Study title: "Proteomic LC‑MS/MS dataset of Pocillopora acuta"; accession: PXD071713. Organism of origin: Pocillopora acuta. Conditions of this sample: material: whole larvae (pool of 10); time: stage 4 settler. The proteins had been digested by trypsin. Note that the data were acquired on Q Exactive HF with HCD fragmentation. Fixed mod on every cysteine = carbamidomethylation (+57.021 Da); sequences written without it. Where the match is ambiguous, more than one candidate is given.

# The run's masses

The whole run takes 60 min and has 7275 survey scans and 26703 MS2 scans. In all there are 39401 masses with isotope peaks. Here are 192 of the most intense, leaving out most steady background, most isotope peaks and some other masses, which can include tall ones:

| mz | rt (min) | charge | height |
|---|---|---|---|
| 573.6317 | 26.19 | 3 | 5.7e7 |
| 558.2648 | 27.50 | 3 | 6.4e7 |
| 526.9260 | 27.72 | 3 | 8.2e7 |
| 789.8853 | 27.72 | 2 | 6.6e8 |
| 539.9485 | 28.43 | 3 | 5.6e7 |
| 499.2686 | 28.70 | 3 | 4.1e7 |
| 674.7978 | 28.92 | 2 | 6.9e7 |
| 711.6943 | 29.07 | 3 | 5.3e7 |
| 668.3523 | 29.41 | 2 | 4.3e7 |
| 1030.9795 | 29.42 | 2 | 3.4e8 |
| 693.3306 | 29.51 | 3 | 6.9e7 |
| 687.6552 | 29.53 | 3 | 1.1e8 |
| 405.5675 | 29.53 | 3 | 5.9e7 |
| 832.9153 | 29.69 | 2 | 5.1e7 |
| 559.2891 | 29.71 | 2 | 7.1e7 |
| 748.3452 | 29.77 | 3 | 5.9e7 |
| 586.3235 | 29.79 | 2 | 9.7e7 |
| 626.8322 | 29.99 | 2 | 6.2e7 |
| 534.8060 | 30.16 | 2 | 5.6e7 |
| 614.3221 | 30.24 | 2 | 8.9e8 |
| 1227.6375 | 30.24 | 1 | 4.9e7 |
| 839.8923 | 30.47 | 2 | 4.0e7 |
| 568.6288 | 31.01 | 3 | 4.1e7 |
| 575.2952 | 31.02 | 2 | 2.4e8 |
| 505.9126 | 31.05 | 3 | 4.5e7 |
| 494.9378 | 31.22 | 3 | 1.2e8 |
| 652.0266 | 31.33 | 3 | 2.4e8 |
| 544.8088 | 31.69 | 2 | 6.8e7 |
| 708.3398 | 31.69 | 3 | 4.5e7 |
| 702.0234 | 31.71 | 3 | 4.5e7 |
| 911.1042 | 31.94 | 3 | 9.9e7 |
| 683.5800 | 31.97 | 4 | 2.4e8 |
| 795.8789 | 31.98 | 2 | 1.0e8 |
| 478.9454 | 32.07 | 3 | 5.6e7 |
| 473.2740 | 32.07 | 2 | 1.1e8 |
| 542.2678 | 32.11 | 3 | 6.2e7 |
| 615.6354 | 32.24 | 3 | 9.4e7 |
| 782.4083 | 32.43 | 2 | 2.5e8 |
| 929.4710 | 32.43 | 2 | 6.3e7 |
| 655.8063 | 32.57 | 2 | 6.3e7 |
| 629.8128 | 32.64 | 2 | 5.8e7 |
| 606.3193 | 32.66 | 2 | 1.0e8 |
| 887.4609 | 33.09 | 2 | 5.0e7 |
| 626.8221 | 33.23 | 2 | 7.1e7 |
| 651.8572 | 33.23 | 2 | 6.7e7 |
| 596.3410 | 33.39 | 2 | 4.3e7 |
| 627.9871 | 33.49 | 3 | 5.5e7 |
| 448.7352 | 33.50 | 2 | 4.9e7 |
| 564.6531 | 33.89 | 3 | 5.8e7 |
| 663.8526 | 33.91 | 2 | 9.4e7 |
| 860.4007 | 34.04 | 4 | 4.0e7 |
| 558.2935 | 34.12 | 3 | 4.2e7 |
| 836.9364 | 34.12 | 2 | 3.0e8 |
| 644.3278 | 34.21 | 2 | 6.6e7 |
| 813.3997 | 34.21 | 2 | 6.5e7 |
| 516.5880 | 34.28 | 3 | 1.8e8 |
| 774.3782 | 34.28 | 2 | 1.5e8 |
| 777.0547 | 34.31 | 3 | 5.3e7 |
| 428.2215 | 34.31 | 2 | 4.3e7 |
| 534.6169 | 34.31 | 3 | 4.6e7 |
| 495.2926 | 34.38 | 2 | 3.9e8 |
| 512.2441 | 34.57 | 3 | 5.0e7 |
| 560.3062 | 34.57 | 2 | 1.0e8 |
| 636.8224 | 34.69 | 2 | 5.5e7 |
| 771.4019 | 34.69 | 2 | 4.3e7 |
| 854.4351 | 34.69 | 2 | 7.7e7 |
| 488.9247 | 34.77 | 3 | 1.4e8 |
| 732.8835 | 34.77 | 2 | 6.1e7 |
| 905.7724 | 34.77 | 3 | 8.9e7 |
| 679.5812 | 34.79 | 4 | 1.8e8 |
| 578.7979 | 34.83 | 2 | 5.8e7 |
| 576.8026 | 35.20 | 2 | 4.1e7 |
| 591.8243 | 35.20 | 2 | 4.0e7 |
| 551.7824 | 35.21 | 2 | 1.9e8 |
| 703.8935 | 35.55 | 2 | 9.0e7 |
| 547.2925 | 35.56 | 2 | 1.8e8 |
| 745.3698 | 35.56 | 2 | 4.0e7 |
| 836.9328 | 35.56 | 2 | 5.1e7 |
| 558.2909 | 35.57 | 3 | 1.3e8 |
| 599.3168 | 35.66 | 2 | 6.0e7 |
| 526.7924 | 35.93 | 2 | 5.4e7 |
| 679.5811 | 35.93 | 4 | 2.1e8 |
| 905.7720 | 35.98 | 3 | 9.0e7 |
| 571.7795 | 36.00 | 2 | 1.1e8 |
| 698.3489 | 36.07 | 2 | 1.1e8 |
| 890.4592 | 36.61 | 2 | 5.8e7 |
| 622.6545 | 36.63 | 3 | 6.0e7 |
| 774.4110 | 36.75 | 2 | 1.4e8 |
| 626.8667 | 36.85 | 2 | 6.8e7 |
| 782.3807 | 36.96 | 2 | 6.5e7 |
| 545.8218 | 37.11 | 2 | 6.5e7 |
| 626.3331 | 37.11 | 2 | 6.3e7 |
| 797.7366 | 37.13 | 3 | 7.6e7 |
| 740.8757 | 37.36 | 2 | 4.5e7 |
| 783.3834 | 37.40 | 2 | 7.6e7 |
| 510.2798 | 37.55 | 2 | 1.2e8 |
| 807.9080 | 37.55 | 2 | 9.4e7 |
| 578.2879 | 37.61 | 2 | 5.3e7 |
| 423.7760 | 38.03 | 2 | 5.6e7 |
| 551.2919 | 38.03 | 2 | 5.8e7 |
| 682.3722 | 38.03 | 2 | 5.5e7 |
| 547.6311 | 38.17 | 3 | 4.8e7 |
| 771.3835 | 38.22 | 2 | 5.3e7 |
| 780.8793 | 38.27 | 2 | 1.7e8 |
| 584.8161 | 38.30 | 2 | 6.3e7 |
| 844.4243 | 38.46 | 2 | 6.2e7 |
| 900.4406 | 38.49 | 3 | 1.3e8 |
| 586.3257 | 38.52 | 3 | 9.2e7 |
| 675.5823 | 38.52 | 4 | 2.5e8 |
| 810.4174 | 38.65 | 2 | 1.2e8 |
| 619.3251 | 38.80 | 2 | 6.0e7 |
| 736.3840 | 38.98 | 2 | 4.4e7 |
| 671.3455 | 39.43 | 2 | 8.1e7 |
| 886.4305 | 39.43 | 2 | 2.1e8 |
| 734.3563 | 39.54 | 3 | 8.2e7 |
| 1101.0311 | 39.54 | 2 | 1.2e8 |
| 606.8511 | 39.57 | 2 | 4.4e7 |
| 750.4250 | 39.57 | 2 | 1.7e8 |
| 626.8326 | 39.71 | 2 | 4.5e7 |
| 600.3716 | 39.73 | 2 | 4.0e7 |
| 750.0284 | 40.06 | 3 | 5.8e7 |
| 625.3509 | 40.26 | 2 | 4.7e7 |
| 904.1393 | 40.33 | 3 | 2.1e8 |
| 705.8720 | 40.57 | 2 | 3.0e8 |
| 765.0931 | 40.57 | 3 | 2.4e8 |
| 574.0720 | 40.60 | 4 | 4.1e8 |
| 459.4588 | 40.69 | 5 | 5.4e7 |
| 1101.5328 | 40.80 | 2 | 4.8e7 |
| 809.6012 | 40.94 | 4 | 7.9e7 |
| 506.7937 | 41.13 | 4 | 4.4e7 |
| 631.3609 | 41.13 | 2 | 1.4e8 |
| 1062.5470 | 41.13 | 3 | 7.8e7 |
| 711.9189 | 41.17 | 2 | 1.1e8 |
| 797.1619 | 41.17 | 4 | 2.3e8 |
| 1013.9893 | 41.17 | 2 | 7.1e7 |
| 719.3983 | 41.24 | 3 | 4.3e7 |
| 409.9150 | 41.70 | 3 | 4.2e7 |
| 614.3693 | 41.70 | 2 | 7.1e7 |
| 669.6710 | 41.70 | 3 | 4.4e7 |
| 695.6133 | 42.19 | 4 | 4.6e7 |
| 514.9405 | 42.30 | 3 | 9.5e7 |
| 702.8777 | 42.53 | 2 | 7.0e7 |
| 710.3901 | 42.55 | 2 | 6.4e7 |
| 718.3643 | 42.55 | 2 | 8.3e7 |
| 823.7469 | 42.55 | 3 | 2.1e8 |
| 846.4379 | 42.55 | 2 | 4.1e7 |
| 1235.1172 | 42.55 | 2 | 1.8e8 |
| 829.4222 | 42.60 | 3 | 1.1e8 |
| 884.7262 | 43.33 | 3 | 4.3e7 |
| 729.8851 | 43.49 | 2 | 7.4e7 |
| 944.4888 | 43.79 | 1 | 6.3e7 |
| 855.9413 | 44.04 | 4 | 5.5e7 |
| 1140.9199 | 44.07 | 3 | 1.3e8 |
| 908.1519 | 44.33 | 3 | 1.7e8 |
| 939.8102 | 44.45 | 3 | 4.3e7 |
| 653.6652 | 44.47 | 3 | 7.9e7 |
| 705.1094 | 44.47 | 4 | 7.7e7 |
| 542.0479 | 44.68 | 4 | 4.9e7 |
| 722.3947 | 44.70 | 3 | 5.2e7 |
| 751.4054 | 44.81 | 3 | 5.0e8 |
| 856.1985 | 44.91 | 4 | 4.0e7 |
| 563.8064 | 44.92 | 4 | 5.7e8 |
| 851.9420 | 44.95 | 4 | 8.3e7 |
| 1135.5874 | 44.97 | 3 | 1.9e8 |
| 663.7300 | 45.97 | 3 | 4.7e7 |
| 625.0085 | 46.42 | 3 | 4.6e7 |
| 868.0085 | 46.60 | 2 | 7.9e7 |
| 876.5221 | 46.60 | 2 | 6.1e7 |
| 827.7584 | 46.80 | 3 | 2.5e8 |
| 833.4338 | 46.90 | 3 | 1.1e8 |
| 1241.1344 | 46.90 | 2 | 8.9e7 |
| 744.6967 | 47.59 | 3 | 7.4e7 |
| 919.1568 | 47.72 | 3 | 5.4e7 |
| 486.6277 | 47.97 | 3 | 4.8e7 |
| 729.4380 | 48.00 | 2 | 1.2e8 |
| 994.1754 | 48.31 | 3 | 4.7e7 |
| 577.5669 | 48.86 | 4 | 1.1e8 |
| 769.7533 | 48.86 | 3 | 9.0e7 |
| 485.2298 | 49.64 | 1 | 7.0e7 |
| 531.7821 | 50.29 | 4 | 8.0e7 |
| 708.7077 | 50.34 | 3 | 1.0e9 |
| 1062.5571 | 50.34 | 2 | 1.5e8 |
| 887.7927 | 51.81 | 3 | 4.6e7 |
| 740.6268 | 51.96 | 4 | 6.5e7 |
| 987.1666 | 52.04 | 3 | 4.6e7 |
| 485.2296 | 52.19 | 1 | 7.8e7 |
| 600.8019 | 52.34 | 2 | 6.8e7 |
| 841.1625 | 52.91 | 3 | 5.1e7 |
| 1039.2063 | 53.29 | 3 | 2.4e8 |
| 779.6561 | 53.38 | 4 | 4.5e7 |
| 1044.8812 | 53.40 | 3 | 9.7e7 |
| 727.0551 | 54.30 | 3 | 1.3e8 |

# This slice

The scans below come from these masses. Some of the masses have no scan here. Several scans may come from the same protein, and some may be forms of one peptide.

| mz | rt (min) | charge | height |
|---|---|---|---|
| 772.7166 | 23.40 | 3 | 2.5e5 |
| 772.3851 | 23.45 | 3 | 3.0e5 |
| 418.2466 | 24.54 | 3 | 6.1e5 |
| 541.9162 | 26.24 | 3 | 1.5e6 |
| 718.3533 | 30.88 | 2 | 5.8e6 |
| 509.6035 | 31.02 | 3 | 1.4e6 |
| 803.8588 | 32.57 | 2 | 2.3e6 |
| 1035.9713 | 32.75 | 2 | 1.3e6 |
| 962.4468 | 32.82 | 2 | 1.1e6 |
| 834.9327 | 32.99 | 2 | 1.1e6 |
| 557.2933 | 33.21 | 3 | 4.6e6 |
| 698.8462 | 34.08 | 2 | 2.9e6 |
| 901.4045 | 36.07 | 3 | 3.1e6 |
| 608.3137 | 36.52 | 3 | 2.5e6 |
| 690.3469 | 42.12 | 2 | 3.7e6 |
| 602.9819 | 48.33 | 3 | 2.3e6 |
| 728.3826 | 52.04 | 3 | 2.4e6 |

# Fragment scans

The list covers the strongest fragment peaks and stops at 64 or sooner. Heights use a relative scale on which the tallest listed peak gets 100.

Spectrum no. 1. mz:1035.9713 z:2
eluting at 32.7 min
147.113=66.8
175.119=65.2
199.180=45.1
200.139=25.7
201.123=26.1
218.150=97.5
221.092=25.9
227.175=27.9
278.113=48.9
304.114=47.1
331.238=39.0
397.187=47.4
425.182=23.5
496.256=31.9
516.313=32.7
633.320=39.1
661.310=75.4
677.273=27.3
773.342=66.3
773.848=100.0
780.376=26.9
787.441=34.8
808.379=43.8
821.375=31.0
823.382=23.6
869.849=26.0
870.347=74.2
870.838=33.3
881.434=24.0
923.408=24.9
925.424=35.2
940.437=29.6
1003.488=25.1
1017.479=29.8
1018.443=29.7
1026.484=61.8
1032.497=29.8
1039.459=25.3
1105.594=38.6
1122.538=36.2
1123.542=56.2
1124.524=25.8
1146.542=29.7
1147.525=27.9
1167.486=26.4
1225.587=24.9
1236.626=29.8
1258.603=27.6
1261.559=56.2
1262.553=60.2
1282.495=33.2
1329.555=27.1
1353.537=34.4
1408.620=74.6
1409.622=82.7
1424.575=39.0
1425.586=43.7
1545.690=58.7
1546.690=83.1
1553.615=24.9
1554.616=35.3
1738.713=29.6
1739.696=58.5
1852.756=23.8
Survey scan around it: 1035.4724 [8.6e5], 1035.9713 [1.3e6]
Candidate peptides: {"KEWM[+15.9949]KSPENPMNMAYAK": "35%", "another sequence or form": "65%"}
Source protein: HMG box domain-containing protein (PMEA_00010034, A0AAU9VQJ1, Pocillopora meandrina), if the peptide is right
Marked peaks: y2 (218.150), y1 (147.113), y8 (925.424), b8 (1032.497), b9 (1146.542), y2-NH3 (201.123), y2-H2O (200.139), y9 (1039.459), b10-H2O (1225.587)
Likely interfering peptide: GYGFVHFDDEDAAENAIAK (2+, m/z 1034.96): b2 (221.092), b3 (278.113), b4 (425.182), y5 (516.313), b6 (661.310), b7 (808.379), b8 (923.408), y12 (1261.559), b11 (1282.495), b12 (1353.537), y13 (1408.620), b13 (1424.575), y14 (1545.690), b14 (1553.615)

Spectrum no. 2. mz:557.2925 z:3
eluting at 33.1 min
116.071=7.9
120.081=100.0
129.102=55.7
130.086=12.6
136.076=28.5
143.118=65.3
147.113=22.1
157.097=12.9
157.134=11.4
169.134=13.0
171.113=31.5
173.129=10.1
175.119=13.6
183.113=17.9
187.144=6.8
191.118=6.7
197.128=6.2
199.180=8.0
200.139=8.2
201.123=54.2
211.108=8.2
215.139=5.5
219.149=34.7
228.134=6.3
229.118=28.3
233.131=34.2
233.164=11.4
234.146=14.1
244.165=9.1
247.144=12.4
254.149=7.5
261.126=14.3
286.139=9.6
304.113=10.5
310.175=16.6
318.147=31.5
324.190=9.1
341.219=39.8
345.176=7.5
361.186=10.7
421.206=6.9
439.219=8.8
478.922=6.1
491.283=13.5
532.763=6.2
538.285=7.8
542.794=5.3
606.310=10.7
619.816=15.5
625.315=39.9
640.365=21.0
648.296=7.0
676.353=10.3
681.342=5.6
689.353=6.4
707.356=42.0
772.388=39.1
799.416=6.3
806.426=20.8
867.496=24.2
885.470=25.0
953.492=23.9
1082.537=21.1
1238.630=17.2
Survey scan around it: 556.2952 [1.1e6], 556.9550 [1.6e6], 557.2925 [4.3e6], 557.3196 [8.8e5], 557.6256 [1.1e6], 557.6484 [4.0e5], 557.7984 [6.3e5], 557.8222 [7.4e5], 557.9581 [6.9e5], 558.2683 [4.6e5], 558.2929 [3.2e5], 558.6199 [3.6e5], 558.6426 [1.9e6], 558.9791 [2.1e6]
Candidate peptides: {"GLM[+15.9949]IGVEFVTDKESK via the M+1 peak": "99%"}
Source protein: Alanine--glyoxylate aminotransferase 2, mitochondrial (PMEA_00018167, A0AAU9X5I7, Pocillopora meandrina)
Marked peaks: immonium F (120.081), a2 (143.118), y1-H2O (129.102), y6 (707.356), b2 (171.113), b3 (318.147), y8 (953.492), y1 (147.113), y9 (1082.537), y7 (806.426), y11 (1238.630), y11++ (619.816), y2 (234.146), y4 (491.283), y1-NH3 (130.086), y5 (606.310), y12++ (676.353), internal GVE (286.139), y3-H2O (345.176), b3-CH4SO (254.149), y6-H2O (689.353), y9-H2O++ (532.763)

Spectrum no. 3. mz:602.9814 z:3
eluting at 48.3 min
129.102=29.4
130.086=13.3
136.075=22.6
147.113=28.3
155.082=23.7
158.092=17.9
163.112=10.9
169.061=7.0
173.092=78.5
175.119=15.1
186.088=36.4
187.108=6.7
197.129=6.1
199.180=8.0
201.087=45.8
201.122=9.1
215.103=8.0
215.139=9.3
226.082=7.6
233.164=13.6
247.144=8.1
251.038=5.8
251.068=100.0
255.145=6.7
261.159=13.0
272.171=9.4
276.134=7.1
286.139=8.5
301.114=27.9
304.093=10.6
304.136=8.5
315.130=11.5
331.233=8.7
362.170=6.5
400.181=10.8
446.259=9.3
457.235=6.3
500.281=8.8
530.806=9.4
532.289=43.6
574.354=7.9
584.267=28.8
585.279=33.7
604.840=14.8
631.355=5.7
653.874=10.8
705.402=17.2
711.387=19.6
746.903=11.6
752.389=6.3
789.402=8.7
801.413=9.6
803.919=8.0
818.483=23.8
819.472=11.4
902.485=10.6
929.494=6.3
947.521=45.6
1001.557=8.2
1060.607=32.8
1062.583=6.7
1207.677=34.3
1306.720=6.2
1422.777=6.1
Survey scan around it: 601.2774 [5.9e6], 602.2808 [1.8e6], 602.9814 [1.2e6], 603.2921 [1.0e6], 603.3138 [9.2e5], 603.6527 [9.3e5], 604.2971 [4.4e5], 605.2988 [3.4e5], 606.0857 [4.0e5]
Candidate peptides: {"AENADVFIELMKDAIK": "99%"}
Source protein: Uncharacterized protein (pdam_00012808, A0A3M6T7X9, Pocillopora damicornis)
Marked peaks: a2 (173.092), b2 (201.087), y8 (947.521), y10 (1207.677), y9 (1060.607), y1-H2O (129.102), y1 (147.113), internal NAD (301.114), y7 (818.483), y12++ (711.387), y6 (705.402), y1-NH3 (130.086), y13++ (746.903), b3 (315.130), internal NADV (400.181), y11++ (653.874), y9++ (530.806), y4 (446.259), y3 (331.233), internal ADV (286.139), y14++ (803.919), y5 (574.354), internal DVF (362.170), y11 (1306.720)

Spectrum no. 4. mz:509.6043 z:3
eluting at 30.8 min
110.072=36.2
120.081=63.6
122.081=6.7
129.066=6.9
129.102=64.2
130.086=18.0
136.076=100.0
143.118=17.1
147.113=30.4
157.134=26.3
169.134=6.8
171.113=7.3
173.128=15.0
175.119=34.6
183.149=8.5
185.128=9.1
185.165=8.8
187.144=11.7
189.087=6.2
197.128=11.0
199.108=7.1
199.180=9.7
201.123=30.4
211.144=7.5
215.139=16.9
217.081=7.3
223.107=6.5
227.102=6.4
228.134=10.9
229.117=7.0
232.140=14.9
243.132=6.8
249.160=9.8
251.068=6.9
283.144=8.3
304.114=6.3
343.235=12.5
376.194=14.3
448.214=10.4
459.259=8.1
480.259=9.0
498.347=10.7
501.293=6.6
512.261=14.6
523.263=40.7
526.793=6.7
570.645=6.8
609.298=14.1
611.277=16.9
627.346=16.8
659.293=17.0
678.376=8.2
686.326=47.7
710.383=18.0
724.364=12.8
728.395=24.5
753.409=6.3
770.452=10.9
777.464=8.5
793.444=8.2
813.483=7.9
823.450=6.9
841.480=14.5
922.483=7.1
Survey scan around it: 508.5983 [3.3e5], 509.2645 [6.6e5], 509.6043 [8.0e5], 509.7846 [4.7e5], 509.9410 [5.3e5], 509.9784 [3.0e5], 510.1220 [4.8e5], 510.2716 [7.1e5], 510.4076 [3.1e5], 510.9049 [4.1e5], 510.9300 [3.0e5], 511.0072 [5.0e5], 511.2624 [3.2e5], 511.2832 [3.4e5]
Candidate peptides: {"LRDIETLYFNSR": "99%"}
Source protein: VWFA domain-containing protein (pdam_00012401, A0A3M6TZ30, Pocillopora damicornis)
Marked peaks: immonium Y (136.076), immonium F (120.081), y5 (686.326), y4 (523.263), y1 (175.119), b6 (728.395), b6-H2O (710.383), b5 (627.346), b7 (841.480), y3 (376.194), a7 (813.483)

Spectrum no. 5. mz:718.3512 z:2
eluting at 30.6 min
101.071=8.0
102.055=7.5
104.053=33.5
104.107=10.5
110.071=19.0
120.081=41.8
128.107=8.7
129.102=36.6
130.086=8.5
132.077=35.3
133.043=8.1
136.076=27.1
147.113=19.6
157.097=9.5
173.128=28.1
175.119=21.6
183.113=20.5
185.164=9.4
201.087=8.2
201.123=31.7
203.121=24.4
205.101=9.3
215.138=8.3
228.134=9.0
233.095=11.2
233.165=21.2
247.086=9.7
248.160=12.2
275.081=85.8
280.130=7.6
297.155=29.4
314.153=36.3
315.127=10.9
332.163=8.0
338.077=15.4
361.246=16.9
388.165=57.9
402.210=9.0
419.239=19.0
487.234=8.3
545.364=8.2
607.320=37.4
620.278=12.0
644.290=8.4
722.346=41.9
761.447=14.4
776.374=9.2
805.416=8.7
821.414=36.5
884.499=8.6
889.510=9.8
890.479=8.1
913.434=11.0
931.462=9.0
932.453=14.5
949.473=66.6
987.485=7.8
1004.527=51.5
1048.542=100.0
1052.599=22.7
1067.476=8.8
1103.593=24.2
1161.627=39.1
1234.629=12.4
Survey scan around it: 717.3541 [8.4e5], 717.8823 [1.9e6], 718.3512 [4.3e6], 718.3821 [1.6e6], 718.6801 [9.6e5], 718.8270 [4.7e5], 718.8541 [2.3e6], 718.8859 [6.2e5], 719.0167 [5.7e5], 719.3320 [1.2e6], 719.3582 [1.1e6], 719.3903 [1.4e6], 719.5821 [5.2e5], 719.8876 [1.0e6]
Candidate peptides: {"NCIVQVDSTPFR": "99%"}
Source protein: 40S ribosomal protein S8 (pdam_00013603, A0A3M6U2E3, Pocillopora damicornis)
Marked peaks: y9 (1048.542), b2 (275.081), y8 (949.473), b3 (388.165), y6 (722.346), immonium F (120.081), y10 (1161.627), y5 (607.320), y7 (821.414), y1 (175.119), y3 (419.239), y8-NH3 (932.453), a2 (247.086), y8-H2O (931.462), y3-NH3 (402.210), internal VQ (228.134), b4 (487.234), immonium C(cam) (133.043), immonium Q (101.071)
Likely interfering peptide: VTMVDQTDAILTK (2+, m/z 717.88): y1 (147.113), b2 (201.123), y2 (248.160), b3 (332.163), y3 (361.246), y5 (545.364), y9 (1004.527), y10 (1103.593), y11 (1234.629)

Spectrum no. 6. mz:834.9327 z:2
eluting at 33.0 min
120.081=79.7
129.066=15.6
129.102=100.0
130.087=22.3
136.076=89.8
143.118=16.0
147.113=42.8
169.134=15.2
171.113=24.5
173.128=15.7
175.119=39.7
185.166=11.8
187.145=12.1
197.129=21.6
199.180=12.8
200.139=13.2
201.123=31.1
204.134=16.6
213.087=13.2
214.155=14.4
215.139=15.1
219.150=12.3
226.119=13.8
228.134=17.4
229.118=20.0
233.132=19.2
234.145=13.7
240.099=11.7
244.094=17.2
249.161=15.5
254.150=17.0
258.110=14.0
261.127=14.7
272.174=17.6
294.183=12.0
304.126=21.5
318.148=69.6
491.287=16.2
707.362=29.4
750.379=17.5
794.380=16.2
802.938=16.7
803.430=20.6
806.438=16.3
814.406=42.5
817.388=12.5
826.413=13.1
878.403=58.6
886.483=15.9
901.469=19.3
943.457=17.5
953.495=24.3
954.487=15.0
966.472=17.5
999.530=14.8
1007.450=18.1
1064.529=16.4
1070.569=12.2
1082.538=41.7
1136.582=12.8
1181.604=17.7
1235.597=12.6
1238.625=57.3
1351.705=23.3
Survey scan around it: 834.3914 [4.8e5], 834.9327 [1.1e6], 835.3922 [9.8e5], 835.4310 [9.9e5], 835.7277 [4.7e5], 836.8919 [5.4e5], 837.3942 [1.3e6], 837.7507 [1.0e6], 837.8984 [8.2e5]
Candidate peptides: {"GLM[+15.9949]IGVEFVTDKESK": "99%"}
Source protein: Alanine--glyoxylate aminotransferase 2, mitochondrial (PMEA_00018167, A0AAU9X5I7, Pocillopora meandrina)
Marked peaks: y1-H2O (129.102), immonium F (120.081), b3 (318.148), y11 (1238.625), y1 (147.113), y9 (1082.538), y6 (707.362), b2 (171.113), y8 (953.495), y12 (1351.705), y1-NH3 (130.087), y10 (1181.604), b3-CH4SO (254.150), y9-H2O (1064.529), y4 (491.287), a2 (143.118), y2 (234.145), precursor-NH3++ (826.413)

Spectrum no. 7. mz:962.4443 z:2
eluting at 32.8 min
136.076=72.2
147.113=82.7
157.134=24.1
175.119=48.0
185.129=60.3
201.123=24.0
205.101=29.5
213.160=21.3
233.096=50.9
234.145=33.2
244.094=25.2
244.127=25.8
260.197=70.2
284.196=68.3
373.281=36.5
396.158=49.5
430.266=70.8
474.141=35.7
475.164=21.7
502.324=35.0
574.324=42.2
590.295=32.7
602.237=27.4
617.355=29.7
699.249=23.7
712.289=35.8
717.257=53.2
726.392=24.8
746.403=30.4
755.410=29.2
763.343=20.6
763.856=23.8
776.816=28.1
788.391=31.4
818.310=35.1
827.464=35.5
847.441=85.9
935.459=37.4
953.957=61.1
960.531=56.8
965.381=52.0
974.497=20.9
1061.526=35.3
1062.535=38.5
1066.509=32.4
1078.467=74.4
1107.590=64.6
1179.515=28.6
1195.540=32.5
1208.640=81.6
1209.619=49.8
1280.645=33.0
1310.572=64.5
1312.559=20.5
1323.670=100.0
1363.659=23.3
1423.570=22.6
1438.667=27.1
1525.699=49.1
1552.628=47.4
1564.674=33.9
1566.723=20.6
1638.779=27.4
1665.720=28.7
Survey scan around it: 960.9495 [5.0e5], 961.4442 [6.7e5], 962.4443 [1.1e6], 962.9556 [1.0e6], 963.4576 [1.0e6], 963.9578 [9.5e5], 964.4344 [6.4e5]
Candidate peptides: no peptide assigned
Several fragments fit a peptide of similar m/z: TMYVM[+15.9949]AFSM[+15.9949]GPVGSPVSK (2+, m/z 960.95): y1 (147.113), b2 (233.096), y2 (234.145), b3 (396.158), y4 (430.266), y9 (827.464), y10 (974.497), y11 (1061.526)

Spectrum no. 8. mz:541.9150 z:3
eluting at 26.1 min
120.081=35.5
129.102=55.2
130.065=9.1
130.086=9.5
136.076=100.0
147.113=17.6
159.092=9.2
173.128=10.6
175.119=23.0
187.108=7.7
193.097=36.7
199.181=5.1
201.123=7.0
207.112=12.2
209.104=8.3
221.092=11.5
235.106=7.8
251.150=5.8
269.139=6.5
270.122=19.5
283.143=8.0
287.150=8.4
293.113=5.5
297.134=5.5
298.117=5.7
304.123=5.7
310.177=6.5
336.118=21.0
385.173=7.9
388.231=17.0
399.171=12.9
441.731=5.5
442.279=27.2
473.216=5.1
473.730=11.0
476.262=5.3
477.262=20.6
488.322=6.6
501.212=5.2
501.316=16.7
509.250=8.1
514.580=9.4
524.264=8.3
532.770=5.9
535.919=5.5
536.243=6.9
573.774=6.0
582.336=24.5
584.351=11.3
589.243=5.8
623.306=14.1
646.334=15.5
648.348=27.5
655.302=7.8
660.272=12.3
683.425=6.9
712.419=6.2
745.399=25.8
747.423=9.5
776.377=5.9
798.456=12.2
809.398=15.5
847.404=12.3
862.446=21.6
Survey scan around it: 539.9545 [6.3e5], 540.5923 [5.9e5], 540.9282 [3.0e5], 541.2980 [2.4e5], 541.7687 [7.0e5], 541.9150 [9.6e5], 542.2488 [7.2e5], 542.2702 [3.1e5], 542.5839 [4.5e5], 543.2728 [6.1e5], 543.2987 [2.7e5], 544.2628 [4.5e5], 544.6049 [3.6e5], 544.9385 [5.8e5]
Candidate peptides: {"QWYEAHYGM[+15.9949]PLGR": "99%"}
Source protein: 40S ribosomal protein S8 (pdam_00013603, A0A3M6U2E3, Pocillopora damicornis)
Marked peaks: immonium Y (136.076), y4 (442.279), y7-CH4SO (745.399), y6-CH4SO (582.336), y1 (175.119), y6 (646.334), y7 (809.398), y11-CH4SO++ (623.306), b6-H2O++ (399.171), b5-H2O (660.272), y8++ (473.730), immonium W (159.092), a2 (287.150), y9++ (509.250), y11++ (655.302), precursor-NH3+++ (536.243), y10++ (573.774), b4-H2O (589.243), b2-NH3 (298.117), y8-CH4SO++ (441.731), b2-H2O (297.134), precursor-H2O+++ (535.919), internal YEAH (501.212)

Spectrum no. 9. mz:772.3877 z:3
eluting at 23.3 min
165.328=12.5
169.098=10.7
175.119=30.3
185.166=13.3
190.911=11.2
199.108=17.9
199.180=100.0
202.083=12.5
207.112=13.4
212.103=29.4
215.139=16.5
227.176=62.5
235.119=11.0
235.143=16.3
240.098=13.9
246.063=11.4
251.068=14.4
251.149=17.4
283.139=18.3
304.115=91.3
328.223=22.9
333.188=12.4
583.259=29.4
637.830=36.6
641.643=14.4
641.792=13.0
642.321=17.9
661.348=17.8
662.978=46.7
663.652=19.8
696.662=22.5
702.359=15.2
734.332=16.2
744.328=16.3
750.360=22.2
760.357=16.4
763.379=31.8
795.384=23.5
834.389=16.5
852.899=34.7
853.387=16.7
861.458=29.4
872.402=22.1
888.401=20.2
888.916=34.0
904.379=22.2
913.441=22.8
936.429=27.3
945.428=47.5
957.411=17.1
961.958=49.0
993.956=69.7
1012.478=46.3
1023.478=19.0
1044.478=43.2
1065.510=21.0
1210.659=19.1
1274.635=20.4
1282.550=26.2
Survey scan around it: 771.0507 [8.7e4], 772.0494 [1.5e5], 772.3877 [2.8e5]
Candidate peptides: {"LITPNADADEPIKEQQM[+15.9949]AASR via the M+1 peak": "99%"}
Source protein: Caprin-1 dimerization domain-containing protein (pdam_00002978, A0A3M6U7W6, Pocillopora damicornis)
Marked peaks: a2 (199.180), y18++ (993.956), b2 (227.176), y18-CH4SO++ (961.958), y17++ (945.428), y18+++ (662.978), y19++ (1044.478), y11++ (637.830), y15++ (852.899), y14-CH4SO++ (763.379), y1 (175.119), y8 (936.429), y14++ (795.384), b3 (328.223), y17-CH4SO++ (913.441), y19+++ (696.662), y11 (1274.635), y16++ (888.401), y11-CH4SO (1210.659), b10-NH3 (1023.478), internal PNA (283.139), y12++ (702.359), y3 (333.188)

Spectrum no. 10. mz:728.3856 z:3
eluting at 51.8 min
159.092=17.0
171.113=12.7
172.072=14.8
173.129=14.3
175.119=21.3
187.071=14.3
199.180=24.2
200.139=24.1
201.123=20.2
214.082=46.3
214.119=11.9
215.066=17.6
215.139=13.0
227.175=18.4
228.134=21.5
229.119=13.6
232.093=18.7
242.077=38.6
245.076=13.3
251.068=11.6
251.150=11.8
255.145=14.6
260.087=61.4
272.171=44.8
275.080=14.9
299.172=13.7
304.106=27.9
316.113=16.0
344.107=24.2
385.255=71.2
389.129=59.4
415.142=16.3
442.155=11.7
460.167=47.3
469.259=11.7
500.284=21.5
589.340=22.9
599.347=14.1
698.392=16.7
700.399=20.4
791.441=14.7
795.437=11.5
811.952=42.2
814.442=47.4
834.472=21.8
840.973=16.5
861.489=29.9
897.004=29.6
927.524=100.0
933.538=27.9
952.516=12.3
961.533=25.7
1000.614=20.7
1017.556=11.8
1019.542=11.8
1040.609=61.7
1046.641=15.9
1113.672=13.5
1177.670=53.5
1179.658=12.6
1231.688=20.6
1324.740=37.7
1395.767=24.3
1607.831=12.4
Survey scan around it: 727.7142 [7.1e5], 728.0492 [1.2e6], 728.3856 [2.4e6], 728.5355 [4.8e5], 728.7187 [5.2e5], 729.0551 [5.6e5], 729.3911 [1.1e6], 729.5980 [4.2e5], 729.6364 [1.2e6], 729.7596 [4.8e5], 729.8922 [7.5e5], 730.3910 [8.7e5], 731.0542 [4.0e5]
Candidate peptides: {"NCEVVGTYFLEELLQLKK": "90%"}
Source protein: Alanine--glyoxylate aminotransferase 2, mitochondrial (PMEA_00018167, A0AAU9X5I7, Pocillopora meandrina)
Marked peaks: y8 (1000.614), y14++ (840.973), b2 (275.080), y13++ (791.441), y9 (1113.672)

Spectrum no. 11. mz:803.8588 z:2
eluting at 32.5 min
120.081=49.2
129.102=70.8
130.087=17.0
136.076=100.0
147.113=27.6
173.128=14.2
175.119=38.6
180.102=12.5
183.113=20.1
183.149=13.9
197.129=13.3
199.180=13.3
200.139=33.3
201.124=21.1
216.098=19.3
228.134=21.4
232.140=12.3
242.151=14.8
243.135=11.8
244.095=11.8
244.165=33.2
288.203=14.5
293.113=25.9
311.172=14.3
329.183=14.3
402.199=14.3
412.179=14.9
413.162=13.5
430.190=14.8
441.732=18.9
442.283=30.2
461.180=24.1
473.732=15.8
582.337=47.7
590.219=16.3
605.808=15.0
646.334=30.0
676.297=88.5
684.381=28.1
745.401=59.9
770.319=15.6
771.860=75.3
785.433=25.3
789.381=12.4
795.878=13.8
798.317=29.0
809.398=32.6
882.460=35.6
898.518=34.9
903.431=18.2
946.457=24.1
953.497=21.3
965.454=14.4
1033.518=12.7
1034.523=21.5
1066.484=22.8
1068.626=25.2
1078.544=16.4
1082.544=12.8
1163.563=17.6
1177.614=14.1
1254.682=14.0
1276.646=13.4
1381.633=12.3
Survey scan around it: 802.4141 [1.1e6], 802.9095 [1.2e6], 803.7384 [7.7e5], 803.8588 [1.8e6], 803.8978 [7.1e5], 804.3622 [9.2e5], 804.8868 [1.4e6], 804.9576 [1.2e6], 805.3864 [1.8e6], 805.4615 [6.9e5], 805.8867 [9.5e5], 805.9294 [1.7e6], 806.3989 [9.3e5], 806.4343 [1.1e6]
Compared with scan 8, this peptide measures about 17.02 Da lighter. The peaks in common include scan 8's y1, y6, y7 and y8++.
Candidate peptides: {"[-17.0265]-QWYEAHYGM[+15.9949]PLGR": "99%"}
Source protein: 40S ribosomal protein S8 (pdam_00013603, A0A3M6U2E3, Pocillopora damicornis)
Marked peaks: immonium Y (136.076), precursor-CH4SO++ (771.860), y7-CH4SO (745.401), y6-CH4SO (582.337), y1 (175.119), y8-CH4SO (882.460), y7 (809.398), y6 (646.334), b6 (798.317), y8 (946.457), b3 (461.180), y9-CH4SO (953.497), y8-CH4SO++ (441.732), b4 (590.219), y8++ (473.732), y10-CH4SO (1082.544), y2 (232.140)

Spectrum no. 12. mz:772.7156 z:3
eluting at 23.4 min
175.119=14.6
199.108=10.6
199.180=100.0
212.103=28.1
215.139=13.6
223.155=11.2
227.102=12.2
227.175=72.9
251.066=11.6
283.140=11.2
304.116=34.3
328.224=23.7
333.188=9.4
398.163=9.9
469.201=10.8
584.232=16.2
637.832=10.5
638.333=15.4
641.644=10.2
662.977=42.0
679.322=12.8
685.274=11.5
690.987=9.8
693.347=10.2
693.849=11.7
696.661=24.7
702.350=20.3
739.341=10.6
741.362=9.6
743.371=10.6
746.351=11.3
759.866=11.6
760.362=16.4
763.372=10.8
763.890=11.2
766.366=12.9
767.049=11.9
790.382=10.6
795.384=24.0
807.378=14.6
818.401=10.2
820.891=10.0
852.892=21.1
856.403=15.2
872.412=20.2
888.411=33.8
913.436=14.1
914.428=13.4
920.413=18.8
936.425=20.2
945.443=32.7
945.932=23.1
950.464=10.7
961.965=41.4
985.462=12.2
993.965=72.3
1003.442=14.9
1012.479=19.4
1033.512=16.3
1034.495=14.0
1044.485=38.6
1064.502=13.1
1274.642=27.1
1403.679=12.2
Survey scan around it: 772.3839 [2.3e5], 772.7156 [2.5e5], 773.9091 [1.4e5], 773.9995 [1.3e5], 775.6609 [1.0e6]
Candidate peptides: {"LITPNADADEPIKEQQM[+15.9949]AASR via the M+2 peak": "99%"}
Source protein: Caprin-1 dimerization domain-containing protein (pdam_00002978, A0A3M6U7W6, Pocillopora damicornis)
Marked peaks: a2 (199.180), b2 (227.175), y18++ (993.965), y18+++ (662.977), y18-CH4SO++ (961.965), y19++ (1044.485), y16++ (888.411), y17++ (945.443), internal PN (212.103), y11 (1274.642), y19+++ (696.661), y14++ (795.384), b3 (328.224), y15++ (852.892), y12++ (702.350), y8 (936.425), y13++ iso1 (760.362), internal PNADAD (584.232), y11++ iso1 (638.333), y1 (175.119), y7 (807.378), y17-CH4SO++ (913.436), internal IT (215.139), y9 (1064.502), precursor-NH3+++ (766.366), y6 (679.322), y18-NH3++ (985.462), internal EP (227.102), y12 (1403.679), y12-NH3++ (693.849), y13++ (759.866), internal PNA (283.140), internal PNADA (469.201), internal TP (199.108), y11++ (637.832), b15++ (818.401), y12-H2O++ (693.347), y15-CH4SO++ (820.891), y3 (333.188)

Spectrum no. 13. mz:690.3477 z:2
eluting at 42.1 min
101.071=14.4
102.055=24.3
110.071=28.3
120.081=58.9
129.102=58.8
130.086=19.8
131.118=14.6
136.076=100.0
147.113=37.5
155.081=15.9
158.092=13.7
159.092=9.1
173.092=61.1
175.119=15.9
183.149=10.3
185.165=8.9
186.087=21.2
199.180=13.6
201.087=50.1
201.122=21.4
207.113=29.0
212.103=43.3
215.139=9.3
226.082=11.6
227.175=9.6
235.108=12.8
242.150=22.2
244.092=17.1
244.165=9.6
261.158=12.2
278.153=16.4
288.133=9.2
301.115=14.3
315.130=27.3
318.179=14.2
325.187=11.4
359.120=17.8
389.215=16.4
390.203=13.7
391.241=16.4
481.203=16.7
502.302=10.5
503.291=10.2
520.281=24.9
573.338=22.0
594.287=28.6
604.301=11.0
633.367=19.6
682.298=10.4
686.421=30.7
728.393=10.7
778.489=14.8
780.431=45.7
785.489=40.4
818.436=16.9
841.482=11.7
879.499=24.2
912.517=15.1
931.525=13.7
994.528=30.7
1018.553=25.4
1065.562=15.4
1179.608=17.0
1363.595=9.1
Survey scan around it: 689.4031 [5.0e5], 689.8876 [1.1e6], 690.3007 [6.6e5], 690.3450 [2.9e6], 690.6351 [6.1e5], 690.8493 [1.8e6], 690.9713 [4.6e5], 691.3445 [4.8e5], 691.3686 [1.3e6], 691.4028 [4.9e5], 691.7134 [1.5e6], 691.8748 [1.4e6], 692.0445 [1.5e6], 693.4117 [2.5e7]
Compared with scan 3, this peptide measures about 427.24 Da lighter. The peaks in common include scan 3's b2, b3 and y1. Moved by the same mass: scan 3's y6 to 278.153 (y2 here), y7 to 391.241 (y3 here), y8 to 520.281 (y4 here), y9 to 633.367 (y5 here), y10 to 780.431 (y6 here).
Candidate peptides: {"AENADVFIELMK": "99%"}
Source protein: Uncharacterized protein (pdam_00012808, A0A3M6T7X9, Pocillopora damicornis)
Marked peaks: a2 (173.092), immonium F (120.081), y1-H2O (129.102), b2 (201.087), y6 (780.431), y1 (147.113), y8 (994.528), b3 (315.130), y4 (520.281), immonium E (102.055), y7 (879.499), y1-NH3 (130.086), y5 (633.367), y10 (1179.608), y2 (278.153), y3 (391.241), y9 (1065.562), internal NAD (301.115), internal FIE (390.203)

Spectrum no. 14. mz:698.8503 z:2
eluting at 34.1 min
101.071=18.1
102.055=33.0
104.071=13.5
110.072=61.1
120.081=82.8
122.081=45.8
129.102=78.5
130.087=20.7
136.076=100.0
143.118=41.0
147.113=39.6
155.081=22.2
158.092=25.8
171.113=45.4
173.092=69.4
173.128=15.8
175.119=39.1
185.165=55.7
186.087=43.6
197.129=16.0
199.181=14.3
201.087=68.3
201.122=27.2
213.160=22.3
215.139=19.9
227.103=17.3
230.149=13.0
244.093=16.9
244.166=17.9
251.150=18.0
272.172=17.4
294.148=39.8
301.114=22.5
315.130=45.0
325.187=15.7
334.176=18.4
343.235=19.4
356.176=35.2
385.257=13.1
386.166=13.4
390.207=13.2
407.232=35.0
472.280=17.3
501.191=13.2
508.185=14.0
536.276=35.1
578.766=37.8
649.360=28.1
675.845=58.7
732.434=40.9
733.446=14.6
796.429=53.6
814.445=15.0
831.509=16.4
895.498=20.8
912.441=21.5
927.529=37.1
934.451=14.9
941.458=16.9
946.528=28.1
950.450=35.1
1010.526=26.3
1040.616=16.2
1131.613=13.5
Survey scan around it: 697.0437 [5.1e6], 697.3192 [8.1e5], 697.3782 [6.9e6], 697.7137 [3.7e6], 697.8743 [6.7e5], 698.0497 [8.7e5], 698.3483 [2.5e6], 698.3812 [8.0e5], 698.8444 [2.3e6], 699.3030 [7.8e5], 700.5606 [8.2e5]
Candidate peptides: {"AENADVFIELM[+15.9949]K via the M+1 peak": "99%"}
Source protein: Uncharacterized protein (pdam_00012808, A0A3M6T7X9, Pocillopora damicornis)
Marked peaks: immonium F (120.081), y1-H2O (129.102), a2 (173.092), b2 (201.087), y6 (796.429), b3 (315.130), y6-CH4SO (732.434), y2 (294.148), y1 (147.113), y4 (536.276), y3 (407.232), immonium E (102.055), y8-CH4SO (946.528), y5 (649.360), y8 (1010.526), internal NAD (301.114), y7 (895.498), y1-NH3 (130.087), y3-CH4SO (343.235), y4-CH4SO (472.280), y10-CH4SO (1131.613), b4 (386.166), y3-NH3 (390.207), b5 (501.191), y2-CH4SO (230.149)

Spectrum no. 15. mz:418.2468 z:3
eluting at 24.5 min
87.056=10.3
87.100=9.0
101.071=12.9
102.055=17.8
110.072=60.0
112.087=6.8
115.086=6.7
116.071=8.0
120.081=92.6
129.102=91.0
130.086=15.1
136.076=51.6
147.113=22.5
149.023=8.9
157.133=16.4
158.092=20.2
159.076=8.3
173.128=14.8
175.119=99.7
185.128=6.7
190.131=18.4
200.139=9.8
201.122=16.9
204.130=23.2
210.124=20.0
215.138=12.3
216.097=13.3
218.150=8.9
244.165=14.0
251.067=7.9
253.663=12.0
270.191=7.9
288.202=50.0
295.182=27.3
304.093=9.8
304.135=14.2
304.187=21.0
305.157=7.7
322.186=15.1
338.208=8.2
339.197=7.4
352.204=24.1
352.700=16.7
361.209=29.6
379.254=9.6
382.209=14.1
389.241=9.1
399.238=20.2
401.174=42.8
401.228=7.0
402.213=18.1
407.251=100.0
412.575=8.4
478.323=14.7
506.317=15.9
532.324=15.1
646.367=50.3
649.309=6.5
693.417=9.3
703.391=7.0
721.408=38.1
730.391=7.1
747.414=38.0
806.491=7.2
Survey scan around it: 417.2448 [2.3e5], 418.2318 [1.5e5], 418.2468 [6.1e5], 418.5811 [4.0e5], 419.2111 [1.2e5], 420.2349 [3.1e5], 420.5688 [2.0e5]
Candidate peptides: {"RLHVTNIPFR": "99%"}
Source protein: RRM domain-containing protein (pdam_00012699, A0A3M6UMR8, Pocillopora damicornis)
Marked peaks: b3 (407.251), y1 (175.119), immonium F (120.081), immonium H (110.072), y5 (646.367), b6 (721.408), y6 (747.414), b6++ (361.209), b5-H2O++ (295.182), b6-H2O++ (352.204), b3++ (204.130), b5++ (304.187), y1-NH3 (158.092), y3++ (210.124), y3-NH3 (402.213), internal VT (201.122), b4 (506.317), y2 (322.186), y4 (532.324), internal VT-CO (173.128), a4 (478.323), internal TN (216.097), b4++ (253.663), immonium N (87.056), a3 (379.254), a6 (693.417), b3-H2O (389.241), precursor-NH3+++ (412.575), b2 (270.191), y2-NH3 (305.157), y6-NH3 (730.391), y3-H2O (401.228), immonium R-NH3 (112.087)

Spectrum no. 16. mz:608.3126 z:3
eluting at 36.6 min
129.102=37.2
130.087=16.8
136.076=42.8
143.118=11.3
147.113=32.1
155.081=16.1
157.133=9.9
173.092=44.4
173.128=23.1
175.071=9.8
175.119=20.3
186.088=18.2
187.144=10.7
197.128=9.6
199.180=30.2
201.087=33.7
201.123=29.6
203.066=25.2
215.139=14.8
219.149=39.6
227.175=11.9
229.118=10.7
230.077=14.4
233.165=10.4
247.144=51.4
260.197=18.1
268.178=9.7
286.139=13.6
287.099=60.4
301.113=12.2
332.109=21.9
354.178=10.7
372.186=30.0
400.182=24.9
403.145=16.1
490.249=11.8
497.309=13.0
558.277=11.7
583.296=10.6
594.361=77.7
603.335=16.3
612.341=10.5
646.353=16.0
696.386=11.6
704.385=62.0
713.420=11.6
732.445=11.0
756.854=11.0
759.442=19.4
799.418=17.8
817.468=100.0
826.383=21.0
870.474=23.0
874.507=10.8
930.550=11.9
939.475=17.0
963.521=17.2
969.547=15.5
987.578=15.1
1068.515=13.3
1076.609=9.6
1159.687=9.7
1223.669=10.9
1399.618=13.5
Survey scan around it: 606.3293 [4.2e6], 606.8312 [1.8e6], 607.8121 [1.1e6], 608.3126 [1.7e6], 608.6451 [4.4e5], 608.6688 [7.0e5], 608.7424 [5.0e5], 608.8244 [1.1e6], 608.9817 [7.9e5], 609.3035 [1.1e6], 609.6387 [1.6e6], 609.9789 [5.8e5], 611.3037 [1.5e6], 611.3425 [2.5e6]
Against scan 3, this peptide measures about 15.99 Da heavier. Shared peaks include scan 3's b2 and y1. Moved by the same mass: that scan's y8 to 963.521, y9 to 1076.609, y10 to 1223.669.
Candidate peptides: {"AENADVFIELM[+15.9949]KDAIK": "90%"}
Source protein: Uncharacterized protein (pdam_00012808, A0A3M6T7X9, Pocillopora damicornis)
Marked peaks: a2 (173.092), y1-H2O (129.102), b2 (201.087), y1 (147.113), y2 (260.197), y8 (963.521), y1-NH3 (130.087), y10-H2O++ (603.335), y10 (1223.669), y10++ (612.341), y9 (1076.609)
Likely interfering peptide: ISLLDDTELTCDFKR (3+, m/z 609.30): y1 (175.119), b2 (201.123), y6 (826.383), y7 (939.475), y8 (1068.515), y11 (1399.618)

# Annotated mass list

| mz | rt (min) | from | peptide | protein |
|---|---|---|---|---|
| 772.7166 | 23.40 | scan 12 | LITPNADADEPIKEQQM[+15.9949]AASR via the M+2 peak | Caprin-1 dimerization domain-containing protein (A0A3M6U7W6) |
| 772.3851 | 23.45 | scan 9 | LITPNADADEPIKEQQM[+15.9949]AASR via the M+1 peak | Caprin-1 dimerization domain-containing protein (A0A3M6U7W6) |
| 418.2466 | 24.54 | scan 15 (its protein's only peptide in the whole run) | RLHVTNIPFR | RRM domain-containing protein (A0A3M6UMR8) (rests on one peptide) |
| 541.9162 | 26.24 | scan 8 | QWYEAHYGM[+15.9949]PLGR | 40S ribosomal protein S8 (A0A3M6U2E3) |
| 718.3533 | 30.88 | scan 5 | NCIVQVDSTPFR | 40S ribosomal protein S8 (A0A3M6U2E3) |
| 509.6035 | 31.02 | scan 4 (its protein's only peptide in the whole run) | LRDIETLYFNSR | VWFA domain-containing protein (A0A3M6TZ30) (rests on one peptide) |
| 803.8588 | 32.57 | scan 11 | [-17.0265]-QWYEAHYGM[+15.9949]PLGR | 40S ribosomal protein S8 (A0A3M6U2E3) |
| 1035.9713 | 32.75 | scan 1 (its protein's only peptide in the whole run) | KEWM[+15.9949]KSPENPMNMAYAK (only a guess) | HMG box domain-containing protein (A0AAU9VQJ1), if the peptide is right (rests on one peptide) |
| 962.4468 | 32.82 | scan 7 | unknown | - |
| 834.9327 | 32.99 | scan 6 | GLM[+15.9949]IGVEFVTDKESK | Alanine--glyoxylate aminotransferase 2, mitochondrial (A0AAU9X5I7) |
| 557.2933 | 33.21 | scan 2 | GLM[+15.9949]IGVEFVTDKESK via the M+1 peak | Alanine--glyoxylate aminotransferase 2, mitochondrial (A0AAU9X5I7) |
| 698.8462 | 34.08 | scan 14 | AENADVFIELM[+15.9949]K via the M+1 peak | Uncharacterized protein (A0A3M6T7X9) |
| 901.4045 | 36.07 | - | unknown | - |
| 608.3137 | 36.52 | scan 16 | AENADVFIELM[+15.9949]KDAIK | Uncharacterized protein (A0A3M6T7X9) |
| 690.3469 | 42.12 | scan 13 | AENADVFIELMK | Uncharacterized protein (A0A3M6T7X9) |
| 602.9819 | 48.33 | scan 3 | AENADVFIELMKDAIK | Uncharacterized protein (A0A3M6T7X9) |
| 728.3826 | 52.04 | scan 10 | NCEVVGTYFLEELLQLKK | Alanine--glyoxylate aminotransferase 2, mitochondrial (A0AAU9X5I7) |

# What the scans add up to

- Scans 2, 6 and 10: 2 peptides of Alanine--glyoxylate aminotransferase 2, mitochondrial (PMEA_00018167, A0AAU9X5I7, Pocillopora meandrina). These scans cover residues 404-421 and 434-448 of its 511 residues.
- Scans 3, 13, 14 and 16: 2 peptides of Uncharacterized protein (pdam_00012808, A0A3M6T7X9, Pocillopora damicornis). These scans cover residues 258-273 of its 735 residues.
- Scans 5, 8 and 11: 2 peptides of 40S ribosomal protein S8 (pdam_00013603, A0A3M6U2E3, Pocillopora damicornis). These scans cover residues 84-108 of its 194 residues.